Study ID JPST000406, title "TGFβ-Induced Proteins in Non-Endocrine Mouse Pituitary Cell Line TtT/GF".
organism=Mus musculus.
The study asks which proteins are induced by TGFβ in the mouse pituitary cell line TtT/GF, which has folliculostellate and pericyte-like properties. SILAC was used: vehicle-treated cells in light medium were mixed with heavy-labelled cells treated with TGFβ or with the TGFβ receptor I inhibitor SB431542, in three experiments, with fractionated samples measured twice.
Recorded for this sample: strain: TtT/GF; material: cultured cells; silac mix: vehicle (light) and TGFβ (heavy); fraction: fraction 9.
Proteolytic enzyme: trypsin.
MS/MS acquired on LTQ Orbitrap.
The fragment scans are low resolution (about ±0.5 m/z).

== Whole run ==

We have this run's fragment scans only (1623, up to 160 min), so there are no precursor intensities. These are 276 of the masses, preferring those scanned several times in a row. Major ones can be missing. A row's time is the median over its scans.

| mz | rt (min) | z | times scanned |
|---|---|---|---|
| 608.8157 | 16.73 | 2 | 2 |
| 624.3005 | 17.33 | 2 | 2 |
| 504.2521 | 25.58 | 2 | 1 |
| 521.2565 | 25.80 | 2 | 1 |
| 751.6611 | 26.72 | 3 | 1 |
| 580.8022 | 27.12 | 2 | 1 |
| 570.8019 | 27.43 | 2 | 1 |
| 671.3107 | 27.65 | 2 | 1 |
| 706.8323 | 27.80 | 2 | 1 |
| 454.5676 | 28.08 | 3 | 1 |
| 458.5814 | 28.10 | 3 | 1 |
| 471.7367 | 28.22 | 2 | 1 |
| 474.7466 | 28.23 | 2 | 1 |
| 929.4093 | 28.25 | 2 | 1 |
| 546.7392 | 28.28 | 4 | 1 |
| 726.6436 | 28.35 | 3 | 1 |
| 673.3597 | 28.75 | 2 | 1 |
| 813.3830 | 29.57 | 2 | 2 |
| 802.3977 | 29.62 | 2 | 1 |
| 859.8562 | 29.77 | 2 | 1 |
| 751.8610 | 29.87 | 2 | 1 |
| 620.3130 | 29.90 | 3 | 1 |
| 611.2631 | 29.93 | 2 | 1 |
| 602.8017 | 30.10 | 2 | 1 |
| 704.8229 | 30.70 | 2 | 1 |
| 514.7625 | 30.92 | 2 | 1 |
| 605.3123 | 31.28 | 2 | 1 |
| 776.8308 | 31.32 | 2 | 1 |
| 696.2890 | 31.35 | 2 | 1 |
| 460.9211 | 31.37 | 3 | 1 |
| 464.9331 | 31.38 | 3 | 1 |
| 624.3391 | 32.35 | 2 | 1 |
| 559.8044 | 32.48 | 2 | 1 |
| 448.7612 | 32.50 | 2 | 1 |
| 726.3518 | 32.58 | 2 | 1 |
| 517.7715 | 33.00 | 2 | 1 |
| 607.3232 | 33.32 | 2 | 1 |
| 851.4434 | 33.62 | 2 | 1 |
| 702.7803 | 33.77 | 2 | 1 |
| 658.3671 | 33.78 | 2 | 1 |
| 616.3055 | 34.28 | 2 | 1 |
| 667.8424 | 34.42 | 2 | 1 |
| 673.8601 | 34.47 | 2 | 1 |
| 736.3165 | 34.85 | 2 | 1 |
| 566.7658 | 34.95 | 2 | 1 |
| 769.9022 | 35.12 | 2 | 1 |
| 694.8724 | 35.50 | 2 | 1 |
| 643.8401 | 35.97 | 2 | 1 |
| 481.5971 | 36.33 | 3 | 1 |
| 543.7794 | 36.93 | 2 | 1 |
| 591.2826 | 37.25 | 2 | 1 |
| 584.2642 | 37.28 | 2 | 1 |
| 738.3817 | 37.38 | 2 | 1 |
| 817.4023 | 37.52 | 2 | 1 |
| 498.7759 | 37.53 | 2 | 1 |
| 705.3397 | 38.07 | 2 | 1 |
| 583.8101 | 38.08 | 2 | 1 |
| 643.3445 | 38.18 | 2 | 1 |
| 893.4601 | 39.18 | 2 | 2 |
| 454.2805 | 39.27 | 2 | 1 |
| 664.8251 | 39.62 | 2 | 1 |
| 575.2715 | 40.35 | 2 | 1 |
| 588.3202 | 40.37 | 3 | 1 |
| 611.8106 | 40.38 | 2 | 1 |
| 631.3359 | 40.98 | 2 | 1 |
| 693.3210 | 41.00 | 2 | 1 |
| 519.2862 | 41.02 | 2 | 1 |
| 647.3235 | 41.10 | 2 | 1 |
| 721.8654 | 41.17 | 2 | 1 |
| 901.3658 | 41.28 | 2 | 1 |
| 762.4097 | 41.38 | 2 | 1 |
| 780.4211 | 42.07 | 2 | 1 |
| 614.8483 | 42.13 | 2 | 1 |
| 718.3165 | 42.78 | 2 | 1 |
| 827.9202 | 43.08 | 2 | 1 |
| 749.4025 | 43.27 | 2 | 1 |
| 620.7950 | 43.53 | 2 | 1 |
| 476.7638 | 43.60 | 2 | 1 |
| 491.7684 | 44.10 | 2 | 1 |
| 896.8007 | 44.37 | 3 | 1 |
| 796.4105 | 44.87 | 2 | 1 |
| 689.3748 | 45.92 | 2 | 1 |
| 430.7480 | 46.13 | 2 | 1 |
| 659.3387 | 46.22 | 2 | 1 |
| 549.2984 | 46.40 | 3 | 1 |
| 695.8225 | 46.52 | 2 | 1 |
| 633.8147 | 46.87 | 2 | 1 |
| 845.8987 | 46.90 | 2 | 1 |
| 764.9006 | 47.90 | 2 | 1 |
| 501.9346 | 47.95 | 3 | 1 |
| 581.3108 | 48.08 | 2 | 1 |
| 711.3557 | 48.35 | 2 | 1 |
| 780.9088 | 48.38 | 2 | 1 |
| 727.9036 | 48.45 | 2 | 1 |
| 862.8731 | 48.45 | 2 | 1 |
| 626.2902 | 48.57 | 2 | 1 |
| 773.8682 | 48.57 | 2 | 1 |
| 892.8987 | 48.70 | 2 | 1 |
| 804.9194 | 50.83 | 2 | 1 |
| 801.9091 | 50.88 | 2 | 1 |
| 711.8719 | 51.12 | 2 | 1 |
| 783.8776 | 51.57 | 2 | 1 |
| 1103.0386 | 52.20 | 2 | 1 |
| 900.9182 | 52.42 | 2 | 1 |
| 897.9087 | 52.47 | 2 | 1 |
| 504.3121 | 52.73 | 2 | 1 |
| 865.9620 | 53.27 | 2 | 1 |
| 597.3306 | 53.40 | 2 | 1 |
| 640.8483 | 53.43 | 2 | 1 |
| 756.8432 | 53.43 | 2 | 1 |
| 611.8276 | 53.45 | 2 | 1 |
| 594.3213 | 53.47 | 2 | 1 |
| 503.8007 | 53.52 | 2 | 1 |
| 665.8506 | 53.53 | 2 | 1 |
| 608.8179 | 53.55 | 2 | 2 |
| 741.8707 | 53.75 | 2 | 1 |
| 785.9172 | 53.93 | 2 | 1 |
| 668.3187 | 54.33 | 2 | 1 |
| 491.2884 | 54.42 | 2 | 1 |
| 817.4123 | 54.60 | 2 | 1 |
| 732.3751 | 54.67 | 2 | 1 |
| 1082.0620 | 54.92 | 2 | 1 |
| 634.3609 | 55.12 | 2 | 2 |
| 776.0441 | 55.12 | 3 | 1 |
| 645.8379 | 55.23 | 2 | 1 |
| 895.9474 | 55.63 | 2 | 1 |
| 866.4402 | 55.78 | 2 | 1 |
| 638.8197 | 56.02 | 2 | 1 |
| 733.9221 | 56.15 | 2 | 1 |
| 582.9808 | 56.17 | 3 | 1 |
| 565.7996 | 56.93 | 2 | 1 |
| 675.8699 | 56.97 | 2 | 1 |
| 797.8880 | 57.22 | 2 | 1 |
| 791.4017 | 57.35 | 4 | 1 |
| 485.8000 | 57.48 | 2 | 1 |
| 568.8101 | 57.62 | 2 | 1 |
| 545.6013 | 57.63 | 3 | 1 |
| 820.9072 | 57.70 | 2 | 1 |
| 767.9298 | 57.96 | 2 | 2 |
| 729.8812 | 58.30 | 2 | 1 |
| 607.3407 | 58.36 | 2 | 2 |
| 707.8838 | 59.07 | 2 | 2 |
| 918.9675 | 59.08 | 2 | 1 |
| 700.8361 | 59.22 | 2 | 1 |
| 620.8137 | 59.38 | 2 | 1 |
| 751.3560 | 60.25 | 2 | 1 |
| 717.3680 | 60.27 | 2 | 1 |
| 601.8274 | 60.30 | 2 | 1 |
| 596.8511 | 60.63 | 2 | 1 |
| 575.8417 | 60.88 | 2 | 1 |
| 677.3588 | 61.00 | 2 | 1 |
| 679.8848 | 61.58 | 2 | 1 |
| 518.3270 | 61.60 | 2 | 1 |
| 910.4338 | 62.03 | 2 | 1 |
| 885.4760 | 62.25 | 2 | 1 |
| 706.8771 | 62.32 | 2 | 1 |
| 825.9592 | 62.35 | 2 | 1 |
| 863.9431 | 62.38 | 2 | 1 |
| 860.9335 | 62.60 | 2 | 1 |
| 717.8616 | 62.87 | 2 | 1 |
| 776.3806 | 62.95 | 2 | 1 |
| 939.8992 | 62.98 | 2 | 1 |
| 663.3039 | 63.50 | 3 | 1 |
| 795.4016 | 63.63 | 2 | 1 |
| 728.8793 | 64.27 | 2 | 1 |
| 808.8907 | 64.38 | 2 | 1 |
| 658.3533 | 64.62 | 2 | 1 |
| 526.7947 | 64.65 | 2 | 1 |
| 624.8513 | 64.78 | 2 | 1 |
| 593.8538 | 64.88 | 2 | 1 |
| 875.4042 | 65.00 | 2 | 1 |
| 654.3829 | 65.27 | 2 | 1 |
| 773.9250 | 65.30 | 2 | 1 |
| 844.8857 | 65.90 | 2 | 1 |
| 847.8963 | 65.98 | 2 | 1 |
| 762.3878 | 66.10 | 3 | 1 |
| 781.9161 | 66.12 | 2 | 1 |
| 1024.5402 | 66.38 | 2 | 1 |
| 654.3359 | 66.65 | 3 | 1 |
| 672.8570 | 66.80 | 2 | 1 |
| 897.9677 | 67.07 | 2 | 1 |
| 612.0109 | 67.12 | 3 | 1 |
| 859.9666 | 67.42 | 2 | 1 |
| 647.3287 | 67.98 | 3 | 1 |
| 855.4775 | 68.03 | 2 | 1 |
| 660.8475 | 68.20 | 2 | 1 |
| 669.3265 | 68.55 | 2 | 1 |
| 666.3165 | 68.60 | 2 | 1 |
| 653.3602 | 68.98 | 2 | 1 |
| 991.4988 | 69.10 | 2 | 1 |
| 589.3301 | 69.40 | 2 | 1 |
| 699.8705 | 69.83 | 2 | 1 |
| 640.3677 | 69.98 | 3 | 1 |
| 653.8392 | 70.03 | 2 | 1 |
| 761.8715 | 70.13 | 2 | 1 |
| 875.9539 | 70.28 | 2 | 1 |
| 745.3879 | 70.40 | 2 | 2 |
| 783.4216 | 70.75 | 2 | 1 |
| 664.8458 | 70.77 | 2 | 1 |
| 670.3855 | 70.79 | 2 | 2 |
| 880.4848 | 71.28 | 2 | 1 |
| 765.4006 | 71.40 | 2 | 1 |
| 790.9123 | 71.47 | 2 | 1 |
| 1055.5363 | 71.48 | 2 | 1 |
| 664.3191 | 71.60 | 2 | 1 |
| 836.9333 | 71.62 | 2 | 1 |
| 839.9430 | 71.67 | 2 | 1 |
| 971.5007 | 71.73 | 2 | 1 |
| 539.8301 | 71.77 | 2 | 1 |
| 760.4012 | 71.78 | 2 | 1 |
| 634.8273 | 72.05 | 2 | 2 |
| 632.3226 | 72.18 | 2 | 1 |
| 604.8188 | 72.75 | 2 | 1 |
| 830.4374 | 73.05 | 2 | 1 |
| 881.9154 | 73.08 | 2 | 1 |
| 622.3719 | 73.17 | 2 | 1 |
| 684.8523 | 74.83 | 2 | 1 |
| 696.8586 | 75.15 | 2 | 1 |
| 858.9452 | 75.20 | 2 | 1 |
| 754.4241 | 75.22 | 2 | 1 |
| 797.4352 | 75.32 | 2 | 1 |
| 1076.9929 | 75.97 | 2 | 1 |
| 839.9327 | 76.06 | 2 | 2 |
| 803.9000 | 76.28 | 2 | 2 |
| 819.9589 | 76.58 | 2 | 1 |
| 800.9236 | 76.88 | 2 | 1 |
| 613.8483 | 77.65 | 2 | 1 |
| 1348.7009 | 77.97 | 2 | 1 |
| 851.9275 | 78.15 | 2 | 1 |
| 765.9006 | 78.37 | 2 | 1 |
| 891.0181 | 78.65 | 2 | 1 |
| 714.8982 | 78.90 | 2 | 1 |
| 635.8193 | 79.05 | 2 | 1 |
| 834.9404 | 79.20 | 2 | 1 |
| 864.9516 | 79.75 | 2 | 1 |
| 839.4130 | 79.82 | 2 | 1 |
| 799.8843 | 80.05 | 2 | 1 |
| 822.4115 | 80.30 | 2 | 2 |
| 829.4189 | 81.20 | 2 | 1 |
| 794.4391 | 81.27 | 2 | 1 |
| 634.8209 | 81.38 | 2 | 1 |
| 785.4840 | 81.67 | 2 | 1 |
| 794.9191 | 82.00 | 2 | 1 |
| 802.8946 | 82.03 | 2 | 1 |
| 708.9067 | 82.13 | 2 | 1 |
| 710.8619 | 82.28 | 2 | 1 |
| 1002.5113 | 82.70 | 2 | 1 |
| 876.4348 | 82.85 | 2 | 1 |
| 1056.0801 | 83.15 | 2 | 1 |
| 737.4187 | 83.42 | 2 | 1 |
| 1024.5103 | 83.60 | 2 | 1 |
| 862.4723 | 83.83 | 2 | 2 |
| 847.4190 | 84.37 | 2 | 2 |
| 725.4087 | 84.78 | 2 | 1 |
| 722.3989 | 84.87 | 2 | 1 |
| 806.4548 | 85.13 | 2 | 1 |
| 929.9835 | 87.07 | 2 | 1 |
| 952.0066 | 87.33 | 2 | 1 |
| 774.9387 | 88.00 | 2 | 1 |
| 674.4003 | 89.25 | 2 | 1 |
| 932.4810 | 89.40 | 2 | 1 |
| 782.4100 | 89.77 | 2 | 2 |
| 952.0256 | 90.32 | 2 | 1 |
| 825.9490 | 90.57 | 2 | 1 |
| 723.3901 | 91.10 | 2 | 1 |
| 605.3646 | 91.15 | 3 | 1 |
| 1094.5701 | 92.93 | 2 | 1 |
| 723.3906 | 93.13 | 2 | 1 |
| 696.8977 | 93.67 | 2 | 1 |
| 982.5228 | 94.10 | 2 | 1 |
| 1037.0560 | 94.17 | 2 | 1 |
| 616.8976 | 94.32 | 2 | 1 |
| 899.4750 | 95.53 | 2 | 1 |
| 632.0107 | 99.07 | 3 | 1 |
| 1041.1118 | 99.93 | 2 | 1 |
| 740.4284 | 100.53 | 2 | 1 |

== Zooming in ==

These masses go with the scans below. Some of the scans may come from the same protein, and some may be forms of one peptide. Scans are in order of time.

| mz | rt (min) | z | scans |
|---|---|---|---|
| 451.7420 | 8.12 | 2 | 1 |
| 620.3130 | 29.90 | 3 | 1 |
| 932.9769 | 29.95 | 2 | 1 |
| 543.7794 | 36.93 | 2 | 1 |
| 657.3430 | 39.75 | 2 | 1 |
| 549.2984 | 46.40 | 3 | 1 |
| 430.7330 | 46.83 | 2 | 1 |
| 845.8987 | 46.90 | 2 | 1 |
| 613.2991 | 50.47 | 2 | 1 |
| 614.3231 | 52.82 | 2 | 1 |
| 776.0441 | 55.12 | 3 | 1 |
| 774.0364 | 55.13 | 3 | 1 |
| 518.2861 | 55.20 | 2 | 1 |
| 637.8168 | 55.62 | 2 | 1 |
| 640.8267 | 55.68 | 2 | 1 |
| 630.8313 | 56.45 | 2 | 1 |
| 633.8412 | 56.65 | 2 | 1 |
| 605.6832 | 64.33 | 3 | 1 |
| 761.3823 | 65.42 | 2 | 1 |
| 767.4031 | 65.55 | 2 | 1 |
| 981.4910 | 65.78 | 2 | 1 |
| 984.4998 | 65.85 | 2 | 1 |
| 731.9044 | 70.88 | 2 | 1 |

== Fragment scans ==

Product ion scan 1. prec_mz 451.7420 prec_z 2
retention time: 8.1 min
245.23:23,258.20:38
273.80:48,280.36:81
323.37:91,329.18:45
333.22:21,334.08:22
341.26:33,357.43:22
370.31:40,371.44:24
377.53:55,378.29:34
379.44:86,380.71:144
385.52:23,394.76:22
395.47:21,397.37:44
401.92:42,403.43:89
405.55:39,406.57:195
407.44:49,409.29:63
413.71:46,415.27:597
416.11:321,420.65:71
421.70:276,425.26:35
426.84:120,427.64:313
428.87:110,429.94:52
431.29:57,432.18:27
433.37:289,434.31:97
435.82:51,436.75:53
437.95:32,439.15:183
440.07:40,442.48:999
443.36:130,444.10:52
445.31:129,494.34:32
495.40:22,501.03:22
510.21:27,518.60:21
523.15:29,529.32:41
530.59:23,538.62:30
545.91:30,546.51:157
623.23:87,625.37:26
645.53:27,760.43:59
Fragment assignments:
- b3, 258.20
- y2, 280.36
- y5 2+, 323.37
- y6 2+, 380.71
- y3, 409.29
- parent-H2O 2+, 442.48
- b5, 494.34
- y4-NH3, 529.32
- y4, 546.51
- b6, 623.23
- y5, 645.53
- y6, 760.43
Peptide: AADVHEVR(+6) (confidence 99%)
Source protein: Pyruvate kinase PKM (Pkm, P52480)

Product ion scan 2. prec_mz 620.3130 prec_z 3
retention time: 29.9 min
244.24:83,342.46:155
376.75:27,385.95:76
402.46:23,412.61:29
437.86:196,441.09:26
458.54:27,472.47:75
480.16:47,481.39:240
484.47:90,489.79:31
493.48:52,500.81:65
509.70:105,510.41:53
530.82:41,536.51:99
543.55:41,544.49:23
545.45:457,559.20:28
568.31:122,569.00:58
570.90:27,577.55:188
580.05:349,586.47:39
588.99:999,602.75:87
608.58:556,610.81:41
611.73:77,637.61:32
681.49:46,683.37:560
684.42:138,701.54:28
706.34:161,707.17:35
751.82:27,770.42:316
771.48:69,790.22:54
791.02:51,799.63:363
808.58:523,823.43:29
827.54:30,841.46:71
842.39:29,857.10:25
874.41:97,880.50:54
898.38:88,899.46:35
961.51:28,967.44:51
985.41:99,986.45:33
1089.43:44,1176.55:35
Fragment assignments:
- y2, 244.24
- y7 2+, 342.46
- b8 2+, 437.86
- b4, 480.16
- b9 2+, 481.39
- y11-H2O 2+, 484.47
- y11 2+, 493.48
- b10 2+, 509.70
- b11-H2O 2+, 536.51
- b11 2+, 545.45
- b5-H2O, 559.20
- y6-H2O or y13-H2O 2+, 568.31
- y13 2+, 577.55
- b12-H2O 2+, 580.05
- y6, 586.47
- b12 2+, 588.99
- y7, 683.37
- y7 13C, 684.42
- b15 2+, 701.54
- b6, 706.34
- b6 13C, 707.17
- b16 2+, 751.82
- y8, 770.42
- y8 13C, 771.48
- b17-H2O 2+, 799.63
- b17 2+, 808.58
- y9, 841.46
- y9 13C, 842.39
- b18 2+, 857.10
- b8, 874.41
- y10, 898.38
- y10 13C, 899.46
- b9, 961.51
- y11, 985.41
- y11 13C, 986.45
- b11, 1089.43
- b12, 1176.55
Peptide: VNHEPEPASGASPGATIPK (confidence 99%)
Source protein: Myc box-dependent-interacting protein 1 (Bin1, O08539)

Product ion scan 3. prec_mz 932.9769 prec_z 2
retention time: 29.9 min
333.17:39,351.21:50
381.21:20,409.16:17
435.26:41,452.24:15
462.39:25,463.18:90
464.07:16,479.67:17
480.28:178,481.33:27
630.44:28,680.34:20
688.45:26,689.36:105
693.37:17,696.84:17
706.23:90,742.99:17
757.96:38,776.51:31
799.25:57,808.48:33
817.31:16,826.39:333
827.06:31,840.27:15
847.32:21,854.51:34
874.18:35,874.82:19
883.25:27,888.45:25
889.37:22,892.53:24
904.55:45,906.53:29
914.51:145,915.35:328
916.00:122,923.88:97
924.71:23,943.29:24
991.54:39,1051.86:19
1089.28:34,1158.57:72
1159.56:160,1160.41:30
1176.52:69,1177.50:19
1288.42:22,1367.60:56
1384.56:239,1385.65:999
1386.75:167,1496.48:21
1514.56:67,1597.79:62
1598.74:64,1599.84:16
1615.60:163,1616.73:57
Relative to scan 2, this peptide measures about 6.02 Da heavier. Shared peaks include scan 2's b4, b6, b11 and b12. Shifted by that mass: that scan's y7 to 689.36, y8 to 776.51, y9 to 847.32, y10 to 904.55, y11 to 991.54.
Fragment assignments:
- b3-H2O, 333.17
- b3, 351.21
- b4-NH3, 463.18
- b4, 480.28
- b4 13C, 481.33
- y7, 689.36
- b6, 706.23
- y16 2+, 757.96
- y8, 776.51
- y17 2+, 826.39
- y9, 847.32
- y10, 904.55
- parent-H2O 2+, 923.88
- b9-H2O, 943.29
- y11, 991.54
- b11, 1089.28
- b12-H2O, 1158.57
- y13, 1159.56
- y13 13C, 1160.41
- b12, 1176.52
- b12 13C, 1177.50
- y15-H2O, 1367.60
- b15-NH3, 1384.56
- y15, 1385.65
- y15 13C, 1386.75
- y16, 1514.56
- b17-H2O, 1597.79
- b17, 1615.60
- b17 13C, 1616.73
Peptide: VNHEPEPASGASPGATIPK(+6) (confidence 99%)
Source protein: Myc box-dependent-interacting protein 1 (Bin1, O08539)

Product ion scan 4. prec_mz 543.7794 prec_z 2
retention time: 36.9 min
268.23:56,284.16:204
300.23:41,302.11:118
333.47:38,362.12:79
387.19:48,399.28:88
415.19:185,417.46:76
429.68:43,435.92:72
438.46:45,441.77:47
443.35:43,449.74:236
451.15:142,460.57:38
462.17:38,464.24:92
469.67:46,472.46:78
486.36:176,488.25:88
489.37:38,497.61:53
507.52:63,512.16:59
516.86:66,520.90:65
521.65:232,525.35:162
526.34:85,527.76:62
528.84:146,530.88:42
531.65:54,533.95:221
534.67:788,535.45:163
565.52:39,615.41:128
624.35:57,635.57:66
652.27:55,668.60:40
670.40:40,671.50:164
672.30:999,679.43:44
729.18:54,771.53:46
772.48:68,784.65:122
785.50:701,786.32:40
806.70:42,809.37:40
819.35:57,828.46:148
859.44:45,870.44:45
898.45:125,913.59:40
Fragment assignments:
- y2, 268.23
- b3-H2O, 284.16
- b3, 302.11
- y3, 399.28
- b4, 415.19
- y8 2+, 449.74
- b5, 472.46
- y4, 486.36
- parent-H2O 2+, 534.67
- y5, 615.41
- b7-H2O, 670.40
- y6, 672.30
- y7, 785.50
- y7 13C, 786.32
- b8, 819.35
- y8, 898.45
Peptide: STIIGESMSR(+6) (confidence 99%)
Source protein: Arginine--tRNA ligase, cytoplasmic (Rars1, Q9D0I9)

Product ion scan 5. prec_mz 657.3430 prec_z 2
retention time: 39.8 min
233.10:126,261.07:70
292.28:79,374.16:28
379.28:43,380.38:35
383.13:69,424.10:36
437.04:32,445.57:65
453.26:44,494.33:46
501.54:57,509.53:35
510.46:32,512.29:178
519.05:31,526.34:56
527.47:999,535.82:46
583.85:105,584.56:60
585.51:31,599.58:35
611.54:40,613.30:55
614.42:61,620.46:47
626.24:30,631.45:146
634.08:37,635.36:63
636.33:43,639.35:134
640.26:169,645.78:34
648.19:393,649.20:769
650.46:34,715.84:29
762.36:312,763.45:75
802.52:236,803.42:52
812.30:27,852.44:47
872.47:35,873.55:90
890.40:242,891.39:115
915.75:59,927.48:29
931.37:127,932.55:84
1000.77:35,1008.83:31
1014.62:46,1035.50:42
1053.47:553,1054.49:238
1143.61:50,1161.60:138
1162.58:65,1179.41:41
Fragment assignments:
- a2, 233.10
- b2, 261.07
- y3, 383.13
- b3, 424.10
- y4, 512.29
- y8 2+, 527.47
- y9 2+, 583.85
- parent-H2O 2+, 648.19
- y5, 649.20
- y6, 762.36
- y6 13C, 763.45
- b6, 802.52
- b6 13C, 803.42
- y7-H2O, 872.47
- y7, 890.40
- y7 13C, 891.39
- b7, 931.37
- b7 13C, 932.55
- y8-H2O, 1035.50
- y8, 1053.47
- y8 13C, 1054.49
- b9, 1161.60
- b9 13C, 1162.58
Peptide: FLYQLHETEK(+6) (confidence 99%)
Source protein: U5 small nuclear ribonucleoprotein 200 kDa helicase (Snrnp200, Q6P4T2)

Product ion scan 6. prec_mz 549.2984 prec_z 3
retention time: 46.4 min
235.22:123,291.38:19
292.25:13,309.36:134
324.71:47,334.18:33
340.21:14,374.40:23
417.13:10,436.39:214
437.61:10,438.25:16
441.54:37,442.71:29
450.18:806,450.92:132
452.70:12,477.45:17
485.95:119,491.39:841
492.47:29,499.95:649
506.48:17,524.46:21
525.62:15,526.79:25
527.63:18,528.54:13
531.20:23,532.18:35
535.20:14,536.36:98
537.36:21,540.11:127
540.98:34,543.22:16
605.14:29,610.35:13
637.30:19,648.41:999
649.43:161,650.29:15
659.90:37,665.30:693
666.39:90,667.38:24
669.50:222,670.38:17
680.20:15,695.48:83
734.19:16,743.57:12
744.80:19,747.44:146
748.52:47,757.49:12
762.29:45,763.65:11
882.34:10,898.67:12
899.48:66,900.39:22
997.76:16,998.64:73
Fragment assignments:
- y2, 309.36
- y6 2+, 374.40
- b7 2+, 450.18
- y8 2+, 491.39
- b8 2+, 499.95
- b4, 536.36
- b4 13C, 537.36
- b10 2+, 605.14
- y5, 648.41
- y5 13C, 649.43
- y11-H2O 2+, 659.90
- b5, 665.30
- b5 13C, 666.39
- y6, 747.44
- y6 13C, 748.52
- b6, 762.29
- b7, 899.48
- b7 13C, 900.39
- b8, 998.64
Peptide: R(+6)FPEEPHVPLEQR(+6) (confidence 99%)
Source protein: 5'(3')-deoxyribonucleotidase, cytosolic type (Nt5c, Q9JM14)

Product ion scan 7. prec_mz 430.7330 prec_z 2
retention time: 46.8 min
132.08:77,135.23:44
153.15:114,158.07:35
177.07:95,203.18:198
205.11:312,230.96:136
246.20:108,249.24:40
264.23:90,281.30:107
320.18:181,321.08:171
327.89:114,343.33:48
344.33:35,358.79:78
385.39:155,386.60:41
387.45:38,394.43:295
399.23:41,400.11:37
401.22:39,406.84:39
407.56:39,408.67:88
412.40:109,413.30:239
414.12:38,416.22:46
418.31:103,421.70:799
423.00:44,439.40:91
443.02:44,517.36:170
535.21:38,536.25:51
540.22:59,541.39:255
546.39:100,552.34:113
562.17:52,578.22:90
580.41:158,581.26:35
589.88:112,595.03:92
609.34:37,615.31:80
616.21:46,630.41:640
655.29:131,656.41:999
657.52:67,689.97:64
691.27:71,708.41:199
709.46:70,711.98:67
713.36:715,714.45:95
Fragment assignments:
- y1-H2O, 135.23
- y1, 153.15
- a2, 177.07
- b2, 205.11
- y2-NH3, 264.23
- y2, 281.30
- b3, 320.18
- y3, 394.43
- parent-H2O 2+, 421.70
- y4, 541.39
- a5, 552.34
- b5, 580.41
- b5 13C, 581.26
- y5, 656.41
- y5 13C, 657.52
- b6-NH3, 691.27
- b6, 708.41
- b6 13C, 709.46
- y6, 713.36
- y6 13C, 714.45
Peptide: FGDFIQK(+6) (confidence 99%)
Source protein: Mitochondrial 10-formyltetrahydrofolate dehydrogenase (Aldh1l2, Q8K009)

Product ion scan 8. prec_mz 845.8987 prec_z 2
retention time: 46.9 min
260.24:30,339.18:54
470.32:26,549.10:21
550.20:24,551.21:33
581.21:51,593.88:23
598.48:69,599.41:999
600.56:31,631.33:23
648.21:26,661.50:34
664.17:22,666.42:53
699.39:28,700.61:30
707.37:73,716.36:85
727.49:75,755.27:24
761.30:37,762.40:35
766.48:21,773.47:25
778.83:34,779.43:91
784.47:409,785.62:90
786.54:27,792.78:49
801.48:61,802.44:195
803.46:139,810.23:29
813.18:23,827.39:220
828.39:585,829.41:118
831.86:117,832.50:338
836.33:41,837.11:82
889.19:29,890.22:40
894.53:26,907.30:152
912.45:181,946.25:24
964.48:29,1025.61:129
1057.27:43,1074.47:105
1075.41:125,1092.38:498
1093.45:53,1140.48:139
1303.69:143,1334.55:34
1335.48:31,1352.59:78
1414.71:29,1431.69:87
Fragment assignments:
- b2, 260.24
- y3, 339.18
- b4, 551.21
- y5, 599.41
- y5 13C, 600.56
- b5-H2O, 648.21
- b5, 666.42
- y12 2+, 716.36
- y6, 727.49
- b6-H2O, 761.30
- y7-H2O, 766.48
- b6, 779.43
- y7, 784.47
- y7 13C, 785.62
- parent-H2O 2+, 837.11
- y8-H2O, 894.53
- b7, 907.30
- y8, 912.45
- b8, 964.48
- y9, 1025.61
- b9-H2O, 1074.47
- b9-NH3, 1075.41
- b9, 1092.38
- b9 13C, 1093.45
- y10, 1140.48
- y11, 1303.69
- b11-H2O, 1334.55
- b11, 1352.59
- y12-NH3, 1414.71
- y12, 1431.69
Peptide: MQQYDLQGQPYGTR(+6) (confidence 99%)
Source protein: BOS complex subunit NCLN (Ncln, Q8VCM8)

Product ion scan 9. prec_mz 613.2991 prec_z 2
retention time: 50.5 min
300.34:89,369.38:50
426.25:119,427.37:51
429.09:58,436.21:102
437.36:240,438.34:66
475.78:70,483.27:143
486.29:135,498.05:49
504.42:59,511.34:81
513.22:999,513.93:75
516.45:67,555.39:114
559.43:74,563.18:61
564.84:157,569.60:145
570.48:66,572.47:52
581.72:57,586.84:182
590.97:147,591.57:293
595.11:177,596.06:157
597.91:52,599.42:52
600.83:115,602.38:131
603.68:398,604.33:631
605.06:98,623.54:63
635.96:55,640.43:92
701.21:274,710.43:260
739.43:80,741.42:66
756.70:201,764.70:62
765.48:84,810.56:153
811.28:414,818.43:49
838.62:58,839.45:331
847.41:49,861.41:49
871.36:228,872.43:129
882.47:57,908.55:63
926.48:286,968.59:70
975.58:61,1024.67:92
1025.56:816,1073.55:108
Fragment assignments:
- y2, 300.34
- b4-H2O, 369.38
- y3, 437.36
- y3 13C, 438.34
- y8 2+, 513.22
- parent-H2O 2+, 604.33
- y4, 623.54
- y5, 710.43
- y6, 839.45
- b8-H2O, 908.55
- b8, 926.48
- y7, 968.59
- y8, 1025.56
- b9, 1073.55
Peptide: SLGEESWHFK(+6) (confidence 99%)
Source protein: Neural cell adhesion molecule 1 (Ncam1, P13595)

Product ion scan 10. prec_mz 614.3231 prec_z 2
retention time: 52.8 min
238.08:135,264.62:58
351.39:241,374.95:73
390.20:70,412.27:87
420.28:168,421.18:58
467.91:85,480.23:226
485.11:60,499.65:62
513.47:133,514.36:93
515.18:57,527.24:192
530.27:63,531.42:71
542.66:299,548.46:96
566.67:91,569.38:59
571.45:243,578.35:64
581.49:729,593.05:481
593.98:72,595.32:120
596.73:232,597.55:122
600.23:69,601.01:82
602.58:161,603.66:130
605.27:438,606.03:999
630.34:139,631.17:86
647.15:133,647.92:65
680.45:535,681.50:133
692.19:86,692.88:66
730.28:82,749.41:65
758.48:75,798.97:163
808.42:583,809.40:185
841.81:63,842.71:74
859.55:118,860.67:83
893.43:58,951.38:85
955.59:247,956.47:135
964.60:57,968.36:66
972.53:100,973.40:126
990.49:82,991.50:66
Fragment assignments:
- y2, 238.08
- y3, 351.39
- b4, 420.28
- b4 13C, 421.18
- y4, 480.23
- b5-H2O, 530.27
- b5-NH3, 531.42
- b5, 548.46
- y5, 581.49
- parent-H2O 2+, 605.27
- b6-NH3, 630.34
- y6, 680.45
- y6 13C, 681.50
- b7-H2O, 730.28
- y7, 808.42
- y7 13C, 809.40
- b8-H2O, 859.55
- b8-H2O 13C, 860.67
- y8, 955.59
- y8 13C, 956.47
- b9-H2O, 972.53
- b9, 990.49
- b9 13C, 991.50
Peptide: TGNFQVTELGR(+6) (confidence 99%)
Source protein: U5 small nuclear ribonucleoprotein 200 kDa helicase (Snrnp200, Q6P4T2)

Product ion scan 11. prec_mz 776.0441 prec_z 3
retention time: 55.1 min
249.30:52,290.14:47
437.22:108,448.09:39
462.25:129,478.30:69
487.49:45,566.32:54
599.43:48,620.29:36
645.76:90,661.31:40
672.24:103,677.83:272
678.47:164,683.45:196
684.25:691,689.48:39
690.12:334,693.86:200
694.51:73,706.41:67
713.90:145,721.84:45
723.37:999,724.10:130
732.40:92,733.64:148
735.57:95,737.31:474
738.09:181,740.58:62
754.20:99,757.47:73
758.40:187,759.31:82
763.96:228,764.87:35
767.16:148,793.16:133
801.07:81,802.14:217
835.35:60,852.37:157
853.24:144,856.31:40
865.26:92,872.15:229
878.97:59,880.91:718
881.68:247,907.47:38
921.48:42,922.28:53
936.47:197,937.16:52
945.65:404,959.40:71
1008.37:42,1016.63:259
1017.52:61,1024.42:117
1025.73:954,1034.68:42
Fragment assignments:
- a2, 249.30
- b3, 437.22
- y4, 462.25
- b4, 566.32
- y5, 599.43
- y11 2+, 645.76
- y18 3+, 684.25
- y12 2+, 693.86
- y13 2+, 737.31
- y14 2+, 802.14
- b7-H2O, 835.35
- y15 2+, 852.37
- y16-H2O 2+, 872.15
- y16 2+, 880.91
- b8-H2O, 922.28
- y17 2+, 945.65
- y18 2+, 1025.73
Peptide: YLC(cam)EGTESPYQTGQLHPAIR(+6) (confidence 99%)
Source protein: Receptor-type tyrosine-protein phosphatase kappa (Ptprk, P35822)

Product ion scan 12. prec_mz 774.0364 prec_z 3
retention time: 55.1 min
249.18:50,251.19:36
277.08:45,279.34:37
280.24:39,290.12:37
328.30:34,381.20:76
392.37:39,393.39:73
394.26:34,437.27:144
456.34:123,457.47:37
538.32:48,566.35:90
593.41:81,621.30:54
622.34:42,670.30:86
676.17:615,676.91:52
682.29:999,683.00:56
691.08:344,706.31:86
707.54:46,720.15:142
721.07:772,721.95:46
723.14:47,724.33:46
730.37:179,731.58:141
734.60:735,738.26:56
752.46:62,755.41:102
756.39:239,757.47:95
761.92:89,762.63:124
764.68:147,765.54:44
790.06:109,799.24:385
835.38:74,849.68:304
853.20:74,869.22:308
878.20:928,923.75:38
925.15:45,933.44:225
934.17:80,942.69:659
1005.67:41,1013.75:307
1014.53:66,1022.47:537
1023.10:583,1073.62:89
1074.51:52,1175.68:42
Compared with scan 11, the neutral mass is about 6.02 Da lighter. Shared peaks include that scan's b3 and b4. Moved by the same mass, divided by the ion's charge: scan 11's y4 to 456.34, y5 to 593.41, y12 2+ to 691.08, y13 2+ to 734.60, y14 2+ to 799.24.
Fragment assignments:
- a2, 249.18
- b2, 277.08
- b3, 437.27
- y4, 456.34
- y4 13C, 457.47
- b4, 566.35
- y5, 593.41
- y18 3+, 682.29
- y12 2+, 691.08
- y13 2+, 734.60
- y14-H2O 2+, 790.06
- y14 2+, 799.24
- b7-H2O, 835.38
- y15 2+, 849.68
- b7, 853.20
- y16 2+, 878.20
- y17 2+, 942.69
- y18 2+, 1022.47
- b19 2+, 1073.62
Peptide: YLC(cam)EGTESPYQTGQLHPAIR (confidence 99%)
Source protein: Receptor-type tyrosine-protein phosphatase kappa (Ptprk, P35822)

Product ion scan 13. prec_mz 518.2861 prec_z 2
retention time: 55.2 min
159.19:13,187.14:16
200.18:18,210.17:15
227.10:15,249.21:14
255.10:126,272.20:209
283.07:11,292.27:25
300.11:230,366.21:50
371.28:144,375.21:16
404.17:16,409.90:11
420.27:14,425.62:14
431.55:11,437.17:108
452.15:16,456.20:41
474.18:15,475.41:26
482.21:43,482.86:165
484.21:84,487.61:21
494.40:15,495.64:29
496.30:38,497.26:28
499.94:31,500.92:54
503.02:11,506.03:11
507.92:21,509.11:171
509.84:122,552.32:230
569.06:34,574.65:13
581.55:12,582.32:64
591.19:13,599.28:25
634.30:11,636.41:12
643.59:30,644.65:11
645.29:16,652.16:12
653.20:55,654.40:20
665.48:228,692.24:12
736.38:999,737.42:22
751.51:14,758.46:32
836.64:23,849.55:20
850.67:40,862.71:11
Fragment assignments:
- a2, 272.20
- b2, 300.11
- y3, 366.21
- b3, 371.28
- y4, 437.17
- a4, 456.20
- b4, 484.21
- parent-H2O 2+, 509.11
- y5, 552.32
- b5, 599.28
- y6, 665.48
- y7, 736.38
- y7 13C, 737.42
Peptide: WLAIDANAR(+6) (confidence 99%)
Source protein: Importin subunit beta-1 (Kpnb1, P70168)

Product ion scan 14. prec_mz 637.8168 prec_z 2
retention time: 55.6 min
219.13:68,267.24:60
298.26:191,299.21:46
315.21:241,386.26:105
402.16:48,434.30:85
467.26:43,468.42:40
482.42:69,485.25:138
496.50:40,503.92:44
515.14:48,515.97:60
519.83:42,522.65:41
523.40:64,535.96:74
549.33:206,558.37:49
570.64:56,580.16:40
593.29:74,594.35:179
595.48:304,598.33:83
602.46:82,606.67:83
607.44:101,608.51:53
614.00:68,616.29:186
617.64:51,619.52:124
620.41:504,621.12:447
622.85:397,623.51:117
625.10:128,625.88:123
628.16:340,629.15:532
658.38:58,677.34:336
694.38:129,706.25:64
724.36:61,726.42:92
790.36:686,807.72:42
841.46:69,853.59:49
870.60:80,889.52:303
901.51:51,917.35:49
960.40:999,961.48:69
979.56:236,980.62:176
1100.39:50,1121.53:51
Fragment assignments:
- b2-NH3, 298.26
- b2, 315.21
- b3, 386.26
- y3, 434.30
- b4-H2O, 467.26
- b4, 485.25
- y4, 549.33
- b5, 598.33
- parent-H2O 2+, 629.15
- y5, 677.34
- b6, 726.42
- y6, 790.36
- b7, 841.46
- y7, 889.52
- y8, 960.40
- y8 13C, 961.48
Peptide: WQAVLQDC(cam)VR (confidence 99%)
Source protein: Protein Niban 2 (Niban2, Q8R1F1)

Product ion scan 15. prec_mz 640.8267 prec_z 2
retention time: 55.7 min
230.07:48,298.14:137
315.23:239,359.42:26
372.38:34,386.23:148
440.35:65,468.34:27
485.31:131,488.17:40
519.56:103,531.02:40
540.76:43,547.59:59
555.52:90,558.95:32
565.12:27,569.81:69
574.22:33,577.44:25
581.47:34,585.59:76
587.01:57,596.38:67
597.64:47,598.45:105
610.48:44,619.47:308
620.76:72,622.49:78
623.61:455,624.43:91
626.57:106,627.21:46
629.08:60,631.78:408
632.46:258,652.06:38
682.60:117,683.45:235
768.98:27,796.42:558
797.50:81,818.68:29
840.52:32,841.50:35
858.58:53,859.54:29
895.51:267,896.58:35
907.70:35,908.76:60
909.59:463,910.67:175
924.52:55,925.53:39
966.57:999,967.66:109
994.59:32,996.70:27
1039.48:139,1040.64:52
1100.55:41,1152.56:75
Relative to scan 14, the neutral mass is about 6.02 Da heavier. Recurring here: that scan's b2, b3, b4, b5 and b7. Moved by the same mass: scan 14's y3 to 440.35, y5 to 683.45, y6 to 796.42, y7 to 895.51, y8 to 966.57.
Fragment assignments:
- b2-NH3, 298.14
- b2, 315.23
- b3, 386.23
- y3, 440.35
- b4-NH3, 468.34
- b4, 485.31
- b5, 598.45
- parent-H2O 2+, 631.78
- y5, 683.45
- y6, 796.42
- y6 13C, 797.50
- b7, 841.50
- y7, 895.51
- y7 13C, 896.58
- y8, 966.57
- y8 13C, 967.66
- b9, 1100.55
Peptide: WQAVLQDC(cam)VR(+6) (confidence 99%)
Source protein: Protein Niban 2 (Niban2, Q8R1F1)

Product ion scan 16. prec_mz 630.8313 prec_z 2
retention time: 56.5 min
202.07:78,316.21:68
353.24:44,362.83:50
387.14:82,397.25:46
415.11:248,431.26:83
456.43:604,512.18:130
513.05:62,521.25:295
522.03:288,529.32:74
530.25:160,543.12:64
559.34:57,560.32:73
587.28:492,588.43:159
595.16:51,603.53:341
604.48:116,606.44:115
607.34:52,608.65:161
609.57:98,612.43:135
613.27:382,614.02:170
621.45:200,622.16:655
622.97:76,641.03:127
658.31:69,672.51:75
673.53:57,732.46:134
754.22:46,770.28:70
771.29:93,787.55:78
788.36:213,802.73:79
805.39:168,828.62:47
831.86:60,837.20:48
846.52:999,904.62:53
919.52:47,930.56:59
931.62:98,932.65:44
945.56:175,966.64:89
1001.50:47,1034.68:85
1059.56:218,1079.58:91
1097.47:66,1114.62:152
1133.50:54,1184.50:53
Fragment assignments:
- b2, 202.07
- b3, 316.21
- a4, 387.14
- b4-H2O, 397.25
- b4, 415.11
- y4, 456.43
- b5-NH3, 512.18
- b5, 529.32
- y9 2+, 530.25
- y10 2+, 587.28
- y5, 603.53
- y5 13C, 604.48
- parent-H2O 2+, 622.16
- b6, 658.31
- y6, 732.46
- b7-NH3, 788.36
- b7, 805.39
- y7-H2O, 828.62
- y7, 846.52
- y8, 945.56
- b9, 1001.50
- y9, 1059.56
- b10-NH3, 1097.47
- b10, 1114.62
Peptide: SNNVNEFPVLK (confidence 99%)
Source protein: Exportin-2 (Cse1l, Q9ERK4)

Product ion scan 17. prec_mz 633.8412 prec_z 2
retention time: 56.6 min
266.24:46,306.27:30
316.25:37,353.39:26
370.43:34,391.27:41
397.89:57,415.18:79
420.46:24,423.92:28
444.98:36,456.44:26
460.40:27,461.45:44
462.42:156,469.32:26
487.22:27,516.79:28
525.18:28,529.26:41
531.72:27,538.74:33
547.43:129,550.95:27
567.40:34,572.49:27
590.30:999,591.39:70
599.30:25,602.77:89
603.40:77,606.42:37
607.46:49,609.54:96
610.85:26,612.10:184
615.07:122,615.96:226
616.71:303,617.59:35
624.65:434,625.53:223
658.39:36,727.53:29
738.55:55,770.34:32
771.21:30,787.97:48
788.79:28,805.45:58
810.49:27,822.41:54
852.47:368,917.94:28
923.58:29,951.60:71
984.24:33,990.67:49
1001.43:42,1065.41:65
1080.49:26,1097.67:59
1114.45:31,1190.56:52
Compared with scan 16, this peptide measures about 6.02 Da heavier. Shared peaks include scan 16's b3, b4, b5, b6, b7 and b9. Moved by the same mass: that scan's y4 to 462.42, y5 to 609.54, y6 to 738.55, y7 to 852.47, y8 to 951.60.
Fragment assignments:
- y2, 266.24
- b3, 316.25
- b4, 415.18
- y4, 462.42
- b5, 529.26
- y10 2+, 590.30
- y5, 609.54
- parent-H2O 2+, 624.65
- b6, 658.39
- y6, 738.55
- b7, 805.45
- y7, 852.47
- y8, 951.60
- b9, 1001.43
- b10-NH3, 1097.67
Peptide: SNNVNEFPVLK(+6) (confidence 99%)
Source protein: Exportin-2 (Cse1l, Q9ERK4)

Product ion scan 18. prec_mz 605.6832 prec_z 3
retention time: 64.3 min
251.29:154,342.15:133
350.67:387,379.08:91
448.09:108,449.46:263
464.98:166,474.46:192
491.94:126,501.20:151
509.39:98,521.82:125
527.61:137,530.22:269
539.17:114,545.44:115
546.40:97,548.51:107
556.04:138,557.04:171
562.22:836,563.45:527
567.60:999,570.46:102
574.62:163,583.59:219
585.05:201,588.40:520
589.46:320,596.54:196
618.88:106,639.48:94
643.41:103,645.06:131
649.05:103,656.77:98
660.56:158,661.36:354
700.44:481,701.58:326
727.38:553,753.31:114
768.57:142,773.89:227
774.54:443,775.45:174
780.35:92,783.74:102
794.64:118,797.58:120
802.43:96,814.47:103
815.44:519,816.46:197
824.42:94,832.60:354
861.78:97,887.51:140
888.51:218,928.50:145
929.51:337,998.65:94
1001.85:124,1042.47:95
Fragment assignments:
- y6 2+, 350.67
- y8 2+, 464.98
- y4, 474.46
- b9-H2O 2+, 491.94
- y15 3+, 567.60
- b6-H2O, 643.41
- b6, 661.36
- y6, 700.44
- y13 2+, 727.38
- b7, 774.54
- b7 13C, 775.45
- y7, 815.44
- y7 13C, 816.46
- b8, 887.51
- y8, 928.50
Peptide: DLK(+6)PSNILLDPELHAK(+6) (confidence 90%)
Source protein: Receptor-interacting serine/threonine-protein kinase 3 (Ripk3, Q9QZL0)

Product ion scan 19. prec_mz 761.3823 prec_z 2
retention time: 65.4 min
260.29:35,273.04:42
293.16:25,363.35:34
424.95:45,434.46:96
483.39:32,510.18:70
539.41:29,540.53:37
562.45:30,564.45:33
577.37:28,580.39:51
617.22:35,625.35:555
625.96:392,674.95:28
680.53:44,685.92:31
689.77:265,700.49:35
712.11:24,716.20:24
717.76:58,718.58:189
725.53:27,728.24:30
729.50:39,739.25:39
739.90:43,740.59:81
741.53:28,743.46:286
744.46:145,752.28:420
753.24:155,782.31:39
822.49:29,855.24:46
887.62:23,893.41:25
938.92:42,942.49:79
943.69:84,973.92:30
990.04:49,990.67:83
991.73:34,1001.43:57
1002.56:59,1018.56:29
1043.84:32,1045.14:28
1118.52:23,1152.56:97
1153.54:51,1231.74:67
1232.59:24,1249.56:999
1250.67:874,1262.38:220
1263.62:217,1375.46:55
Fragment assignments:
- y2, 260.29
- b3, 273.04
- b6-H2O, 562.45
- b6, 580.39
- y11 2+, 625.35
- y12 2+, 689.77
- y6, 740.59
- y6 13C, 741.53
- parent-H2O 2+, 752.28
- b8, 782.31
- y7, 855.24
- y8, 942.49
- y10, 1152.56
- y10 13C, 1153.54
- y11, 1249.56
- y11 13C, 1250.67
- b12, 1262.38
- b13, 1375.46
Peptide: SGKPPISDMFSDLK (confidence 99%)
Source protein: Utrophin (Utrn, E9Q6R7)

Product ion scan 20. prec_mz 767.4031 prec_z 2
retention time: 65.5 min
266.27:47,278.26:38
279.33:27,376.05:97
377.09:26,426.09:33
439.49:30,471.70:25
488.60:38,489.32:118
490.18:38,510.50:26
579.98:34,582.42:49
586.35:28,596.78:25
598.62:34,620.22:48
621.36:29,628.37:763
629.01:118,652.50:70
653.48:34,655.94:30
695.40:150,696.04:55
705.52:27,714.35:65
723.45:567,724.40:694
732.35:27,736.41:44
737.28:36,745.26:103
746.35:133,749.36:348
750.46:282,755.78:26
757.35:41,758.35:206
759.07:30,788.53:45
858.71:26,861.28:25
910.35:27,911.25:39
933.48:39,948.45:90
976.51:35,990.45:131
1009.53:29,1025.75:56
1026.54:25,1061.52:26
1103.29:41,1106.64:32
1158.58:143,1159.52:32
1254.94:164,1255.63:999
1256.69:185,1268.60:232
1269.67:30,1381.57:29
Fragment assignments:
- y2, 266.27
- b4, 376.05
- b4 13C, 377.09
- y10 2+, 579.98
- b6, 586.35
- y11 2+, 628.37
- y12 2+, 695.40
- y6, 746.35
- parent-H2O 2+, 758.35
- b8, 788.53
- y8, 948.45
- y9, 1061.52
- y10, 1158.58
- y10 13C, 1159.52
- y11, 1255.63
- y11 13C, 1256.69
- b12, 1268.60
- b12 13C, 1269.67
- b13, 1381.57
Peptide: SGK(+6)PPISDMFSDLK(+6) (confidence 99%)
Source protein: Utrophin (Utrn, E9Q6R7)

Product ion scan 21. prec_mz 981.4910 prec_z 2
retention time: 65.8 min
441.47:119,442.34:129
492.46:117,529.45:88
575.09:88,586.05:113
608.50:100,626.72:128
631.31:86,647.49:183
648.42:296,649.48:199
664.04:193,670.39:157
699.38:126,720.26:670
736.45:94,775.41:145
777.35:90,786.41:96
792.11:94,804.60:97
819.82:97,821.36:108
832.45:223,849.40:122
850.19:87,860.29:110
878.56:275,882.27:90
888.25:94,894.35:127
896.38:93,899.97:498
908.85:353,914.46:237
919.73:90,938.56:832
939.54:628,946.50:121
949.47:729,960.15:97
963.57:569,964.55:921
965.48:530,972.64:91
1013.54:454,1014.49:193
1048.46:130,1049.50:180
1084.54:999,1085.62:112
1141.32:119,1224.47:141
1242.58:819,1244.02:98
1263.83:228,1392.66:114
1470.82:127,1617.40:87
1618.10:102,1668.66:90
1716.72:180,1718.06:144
Fragment assignments:
- b4, 441.47
- y4, 492.46
- b6, 699.38
- y6, 720.26
- b7, 786.41
- y7, 821.36
- y8, 878.56
- b8-H2O, 896.38
- b17 2+, 908.85
- b8, 914.46
- y9, 949.47
- parent-H2O 2+, 972.64
- b9, 1013.54
- b9 13C, 1014.49
- y10, 1048.46
- b10, 1084.54
- b10 13C, 1085.62
- b12-H2O, 1224.47
- b12, 1242.58
- y12, 1263.83
- y13, 1392.66
- b14, 1470.82
- y15, 1668.66
- b16, 1716.72
Peptide: GHVFEESQVAGTPMFVVK (confidence 99%)
Source protein: Elongation factor 2 (Eef2, P58252)

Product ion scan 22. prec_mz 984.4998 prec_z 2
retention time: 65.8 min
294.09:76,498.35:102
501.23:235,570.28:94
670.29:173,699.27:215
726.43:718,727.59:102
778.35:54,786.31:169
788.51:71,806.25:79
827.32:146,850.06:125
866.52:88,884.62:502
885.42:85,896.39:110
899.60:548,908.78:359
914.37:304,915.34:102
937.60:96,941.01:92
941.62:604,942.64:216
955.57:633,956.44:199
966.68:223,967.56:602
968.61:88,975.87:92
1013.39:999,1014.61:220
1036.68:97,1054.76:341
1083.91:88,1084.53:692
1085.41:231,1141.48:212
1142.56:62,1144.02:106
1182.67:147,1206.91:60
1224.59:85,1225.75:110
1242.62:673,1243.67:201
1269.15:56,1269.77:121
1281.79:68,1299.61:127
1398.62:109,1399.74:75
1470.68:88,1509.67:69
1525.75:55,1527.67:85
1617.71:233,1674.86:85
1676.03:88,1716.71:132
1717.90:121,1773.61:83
Relative to scan 21, the neutral mass is about 6.02 Da heavier. The peaks in common include scan 21's b7, b8, b9, b10, b12, b14, b16 and b17 2+. Shifted by that mass: scan 21's y4 to 498.35, y6 to 726.43, y8 to 884.62, y9 to 955.57, y10 to 1054.76.
Fragment assignments:
- b3, 294.09
- y4, 498.35
- b5, 570.28
- b13 2+, 670.29
- b6, 699.27
- y6, 726.43
- y6 13C, 727.59
- b7, 786.31
- y8-H2O, 866.52
- y8, 884.62
- b8-H2O, 896.39
- b17 2+, 908.78
- b8, 914.37
- b8 13C, 915.34
- y9-H2O, 937.60
- y9, 955.57
- y9 13C, 956.44
- b9, 1013.39
- y10-H2O, 1036.68
- y10, 1054.76
- b10, 1084.53
- b10 13C, 1085.41
- b11, 1141.48
- b11 13C, 1142.56
- y11, 1182.67
- b12-H2O, 1224.59
- b12, 1242.62
- b12 13C, 1243.67
- y12, 1269.77
- y13, 1398.62
- y13 13C, 1399.74
- b14, 1470.68
- y14-H2O, 1509.67
- y14, 1527.67
- b15, 1617.71
- y15, 1674.86
- y15 13C, 1676.03
- b16, 1716.71
- b16 13C, 1717.90
Peptide: GHVFEESQVAGTPMFVVK(+6) (confidence 99%)
Source protein: Elongation factor 2 (Eef2, P58252)

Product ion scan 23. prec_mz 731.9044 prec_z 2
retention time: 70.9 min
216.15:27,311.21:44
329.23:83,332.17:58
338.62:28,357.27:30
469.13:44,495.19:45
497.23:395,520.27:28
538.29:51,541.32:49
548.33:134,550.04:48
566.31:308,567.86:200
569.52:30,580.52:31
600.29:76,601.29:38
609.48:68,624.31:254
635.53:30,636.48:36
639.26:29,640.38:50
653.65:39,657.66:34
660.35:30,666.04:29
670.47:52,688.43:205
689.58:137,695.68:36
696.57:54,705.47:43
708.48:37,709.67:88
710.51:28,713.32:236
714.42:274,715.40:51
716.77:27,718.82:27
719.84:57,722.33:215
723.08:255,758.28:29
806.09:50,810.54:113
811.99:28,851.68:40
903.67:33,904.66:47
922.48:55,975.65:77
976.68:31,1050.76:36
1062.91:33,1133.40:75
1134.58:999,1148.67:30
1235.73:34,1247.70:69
Fragment assignments:
- b2, 216.15
- b3-H2O, 311.21
- b3, 329.23
- y4, 541.32
- y10 2+, 567.86
- y11 2+, 624.31
- y5, 640.38
- parent-H2O 2+, 723.08
- y7, 810.54
- b9, 922.48
- y10, 1134.58
- y11, 1247.70
Peptide: NTLPNLGLVQMEK(+6) (confidence 99%)
Source protein: TBC1 domain family member 1 (Tbc1d1, Q60949)

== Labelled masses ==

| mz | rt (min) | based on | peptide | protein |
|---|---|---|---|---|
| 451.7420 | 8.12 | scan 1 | AADVHEVR(+6) | Pkm |
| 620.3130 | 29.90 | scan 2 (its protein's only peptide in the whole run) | VNHEPEPASGASPGATIPK | Bin1 (rests on one peptide) |
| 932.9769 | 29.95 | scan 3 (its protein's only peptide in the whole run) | VNHEPEPASGASPGATIPK(+6) | Bin1 (rests on one peptide) |
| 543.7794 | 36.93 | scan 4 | STIIGESMSR(+6) | Rars1 |
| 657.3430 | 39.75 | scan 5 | FLYQLHETEK(+6) | Snrnp200 |
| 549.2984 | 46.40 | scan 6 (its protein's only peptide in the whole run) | R(+6)FPEEPHVPLEQR(+6) | Nt5c (rests on one peptide) |
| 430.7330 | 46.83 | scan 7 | FGDFIQK(+6) | Aldh1l2 |
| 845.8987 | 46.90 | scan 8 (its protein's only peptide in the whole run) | MQQYDLQGQPYGTR(+6) | Ncln (rests on one peptide) |
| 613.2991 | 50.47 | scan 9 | SLGEESWHFK(+6) | Ncam1 |
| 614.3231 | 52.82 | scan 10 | TGNFQVTELGR(+6) | Snrnp200 |
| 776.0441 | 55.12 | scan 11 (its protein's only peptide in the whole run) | YLC(cam)EGTESPYQTGQLHPAIR(+6) | Ptprk (rests on one peptide) |
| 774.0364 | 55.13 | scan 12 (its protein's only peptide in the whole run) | YLC(cam)EGTESPYQTGQLHPAIR | Ptprk (rests on one peptide) |
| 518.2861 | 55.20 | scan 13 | WLAIDANAR(+6) | Kpnb1 |
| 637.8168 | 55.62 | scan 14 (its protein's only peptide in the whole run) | WQAVLQDC(cam)VR | Niban2 (rests on one peptide) |
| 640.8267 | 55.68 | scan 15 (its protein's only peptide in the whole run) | WQAVLQDC(cam)VR(+6) | Niban2 (rests on one peptide) |
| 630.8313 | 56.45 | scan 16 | SNNVNEFPVLK | Cse1l |
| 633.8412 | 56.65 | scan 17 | SNNVNEFPVLK(+6) | Cse1l |
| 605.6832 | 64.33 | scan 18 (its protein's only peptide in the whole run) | DLK(+6)PSNILLDPELHAK(+6) | Ripk3 (rests on one peptide) |
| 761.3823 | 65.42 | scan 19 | SGKPPISDMFSDLK | Utrn |
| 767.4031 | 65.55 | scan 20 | SGK(+6)PPISDMFSDLK(+6) | Utrn |
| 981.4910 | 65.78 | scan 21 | GHVFEESQVAGTPMFVVK | Eef2 |
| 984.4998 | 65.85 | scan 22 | GHVFEESQVAGTPMFVVK(+6) | Eef2 |
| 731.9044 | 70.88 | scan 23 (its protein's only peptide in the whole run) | NTLPNLGLVQMEK(+6) | Tbc1d1 (rests on one peptide) |

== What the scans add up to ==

- Scans 5 and 10: 2 peptides of U5 small nuclear ribonucleoprotein 200 kDa helicase (Snrnp200, Q6P4T2). These scans cover residues 359-368 and 976-986 of its 2136 residues.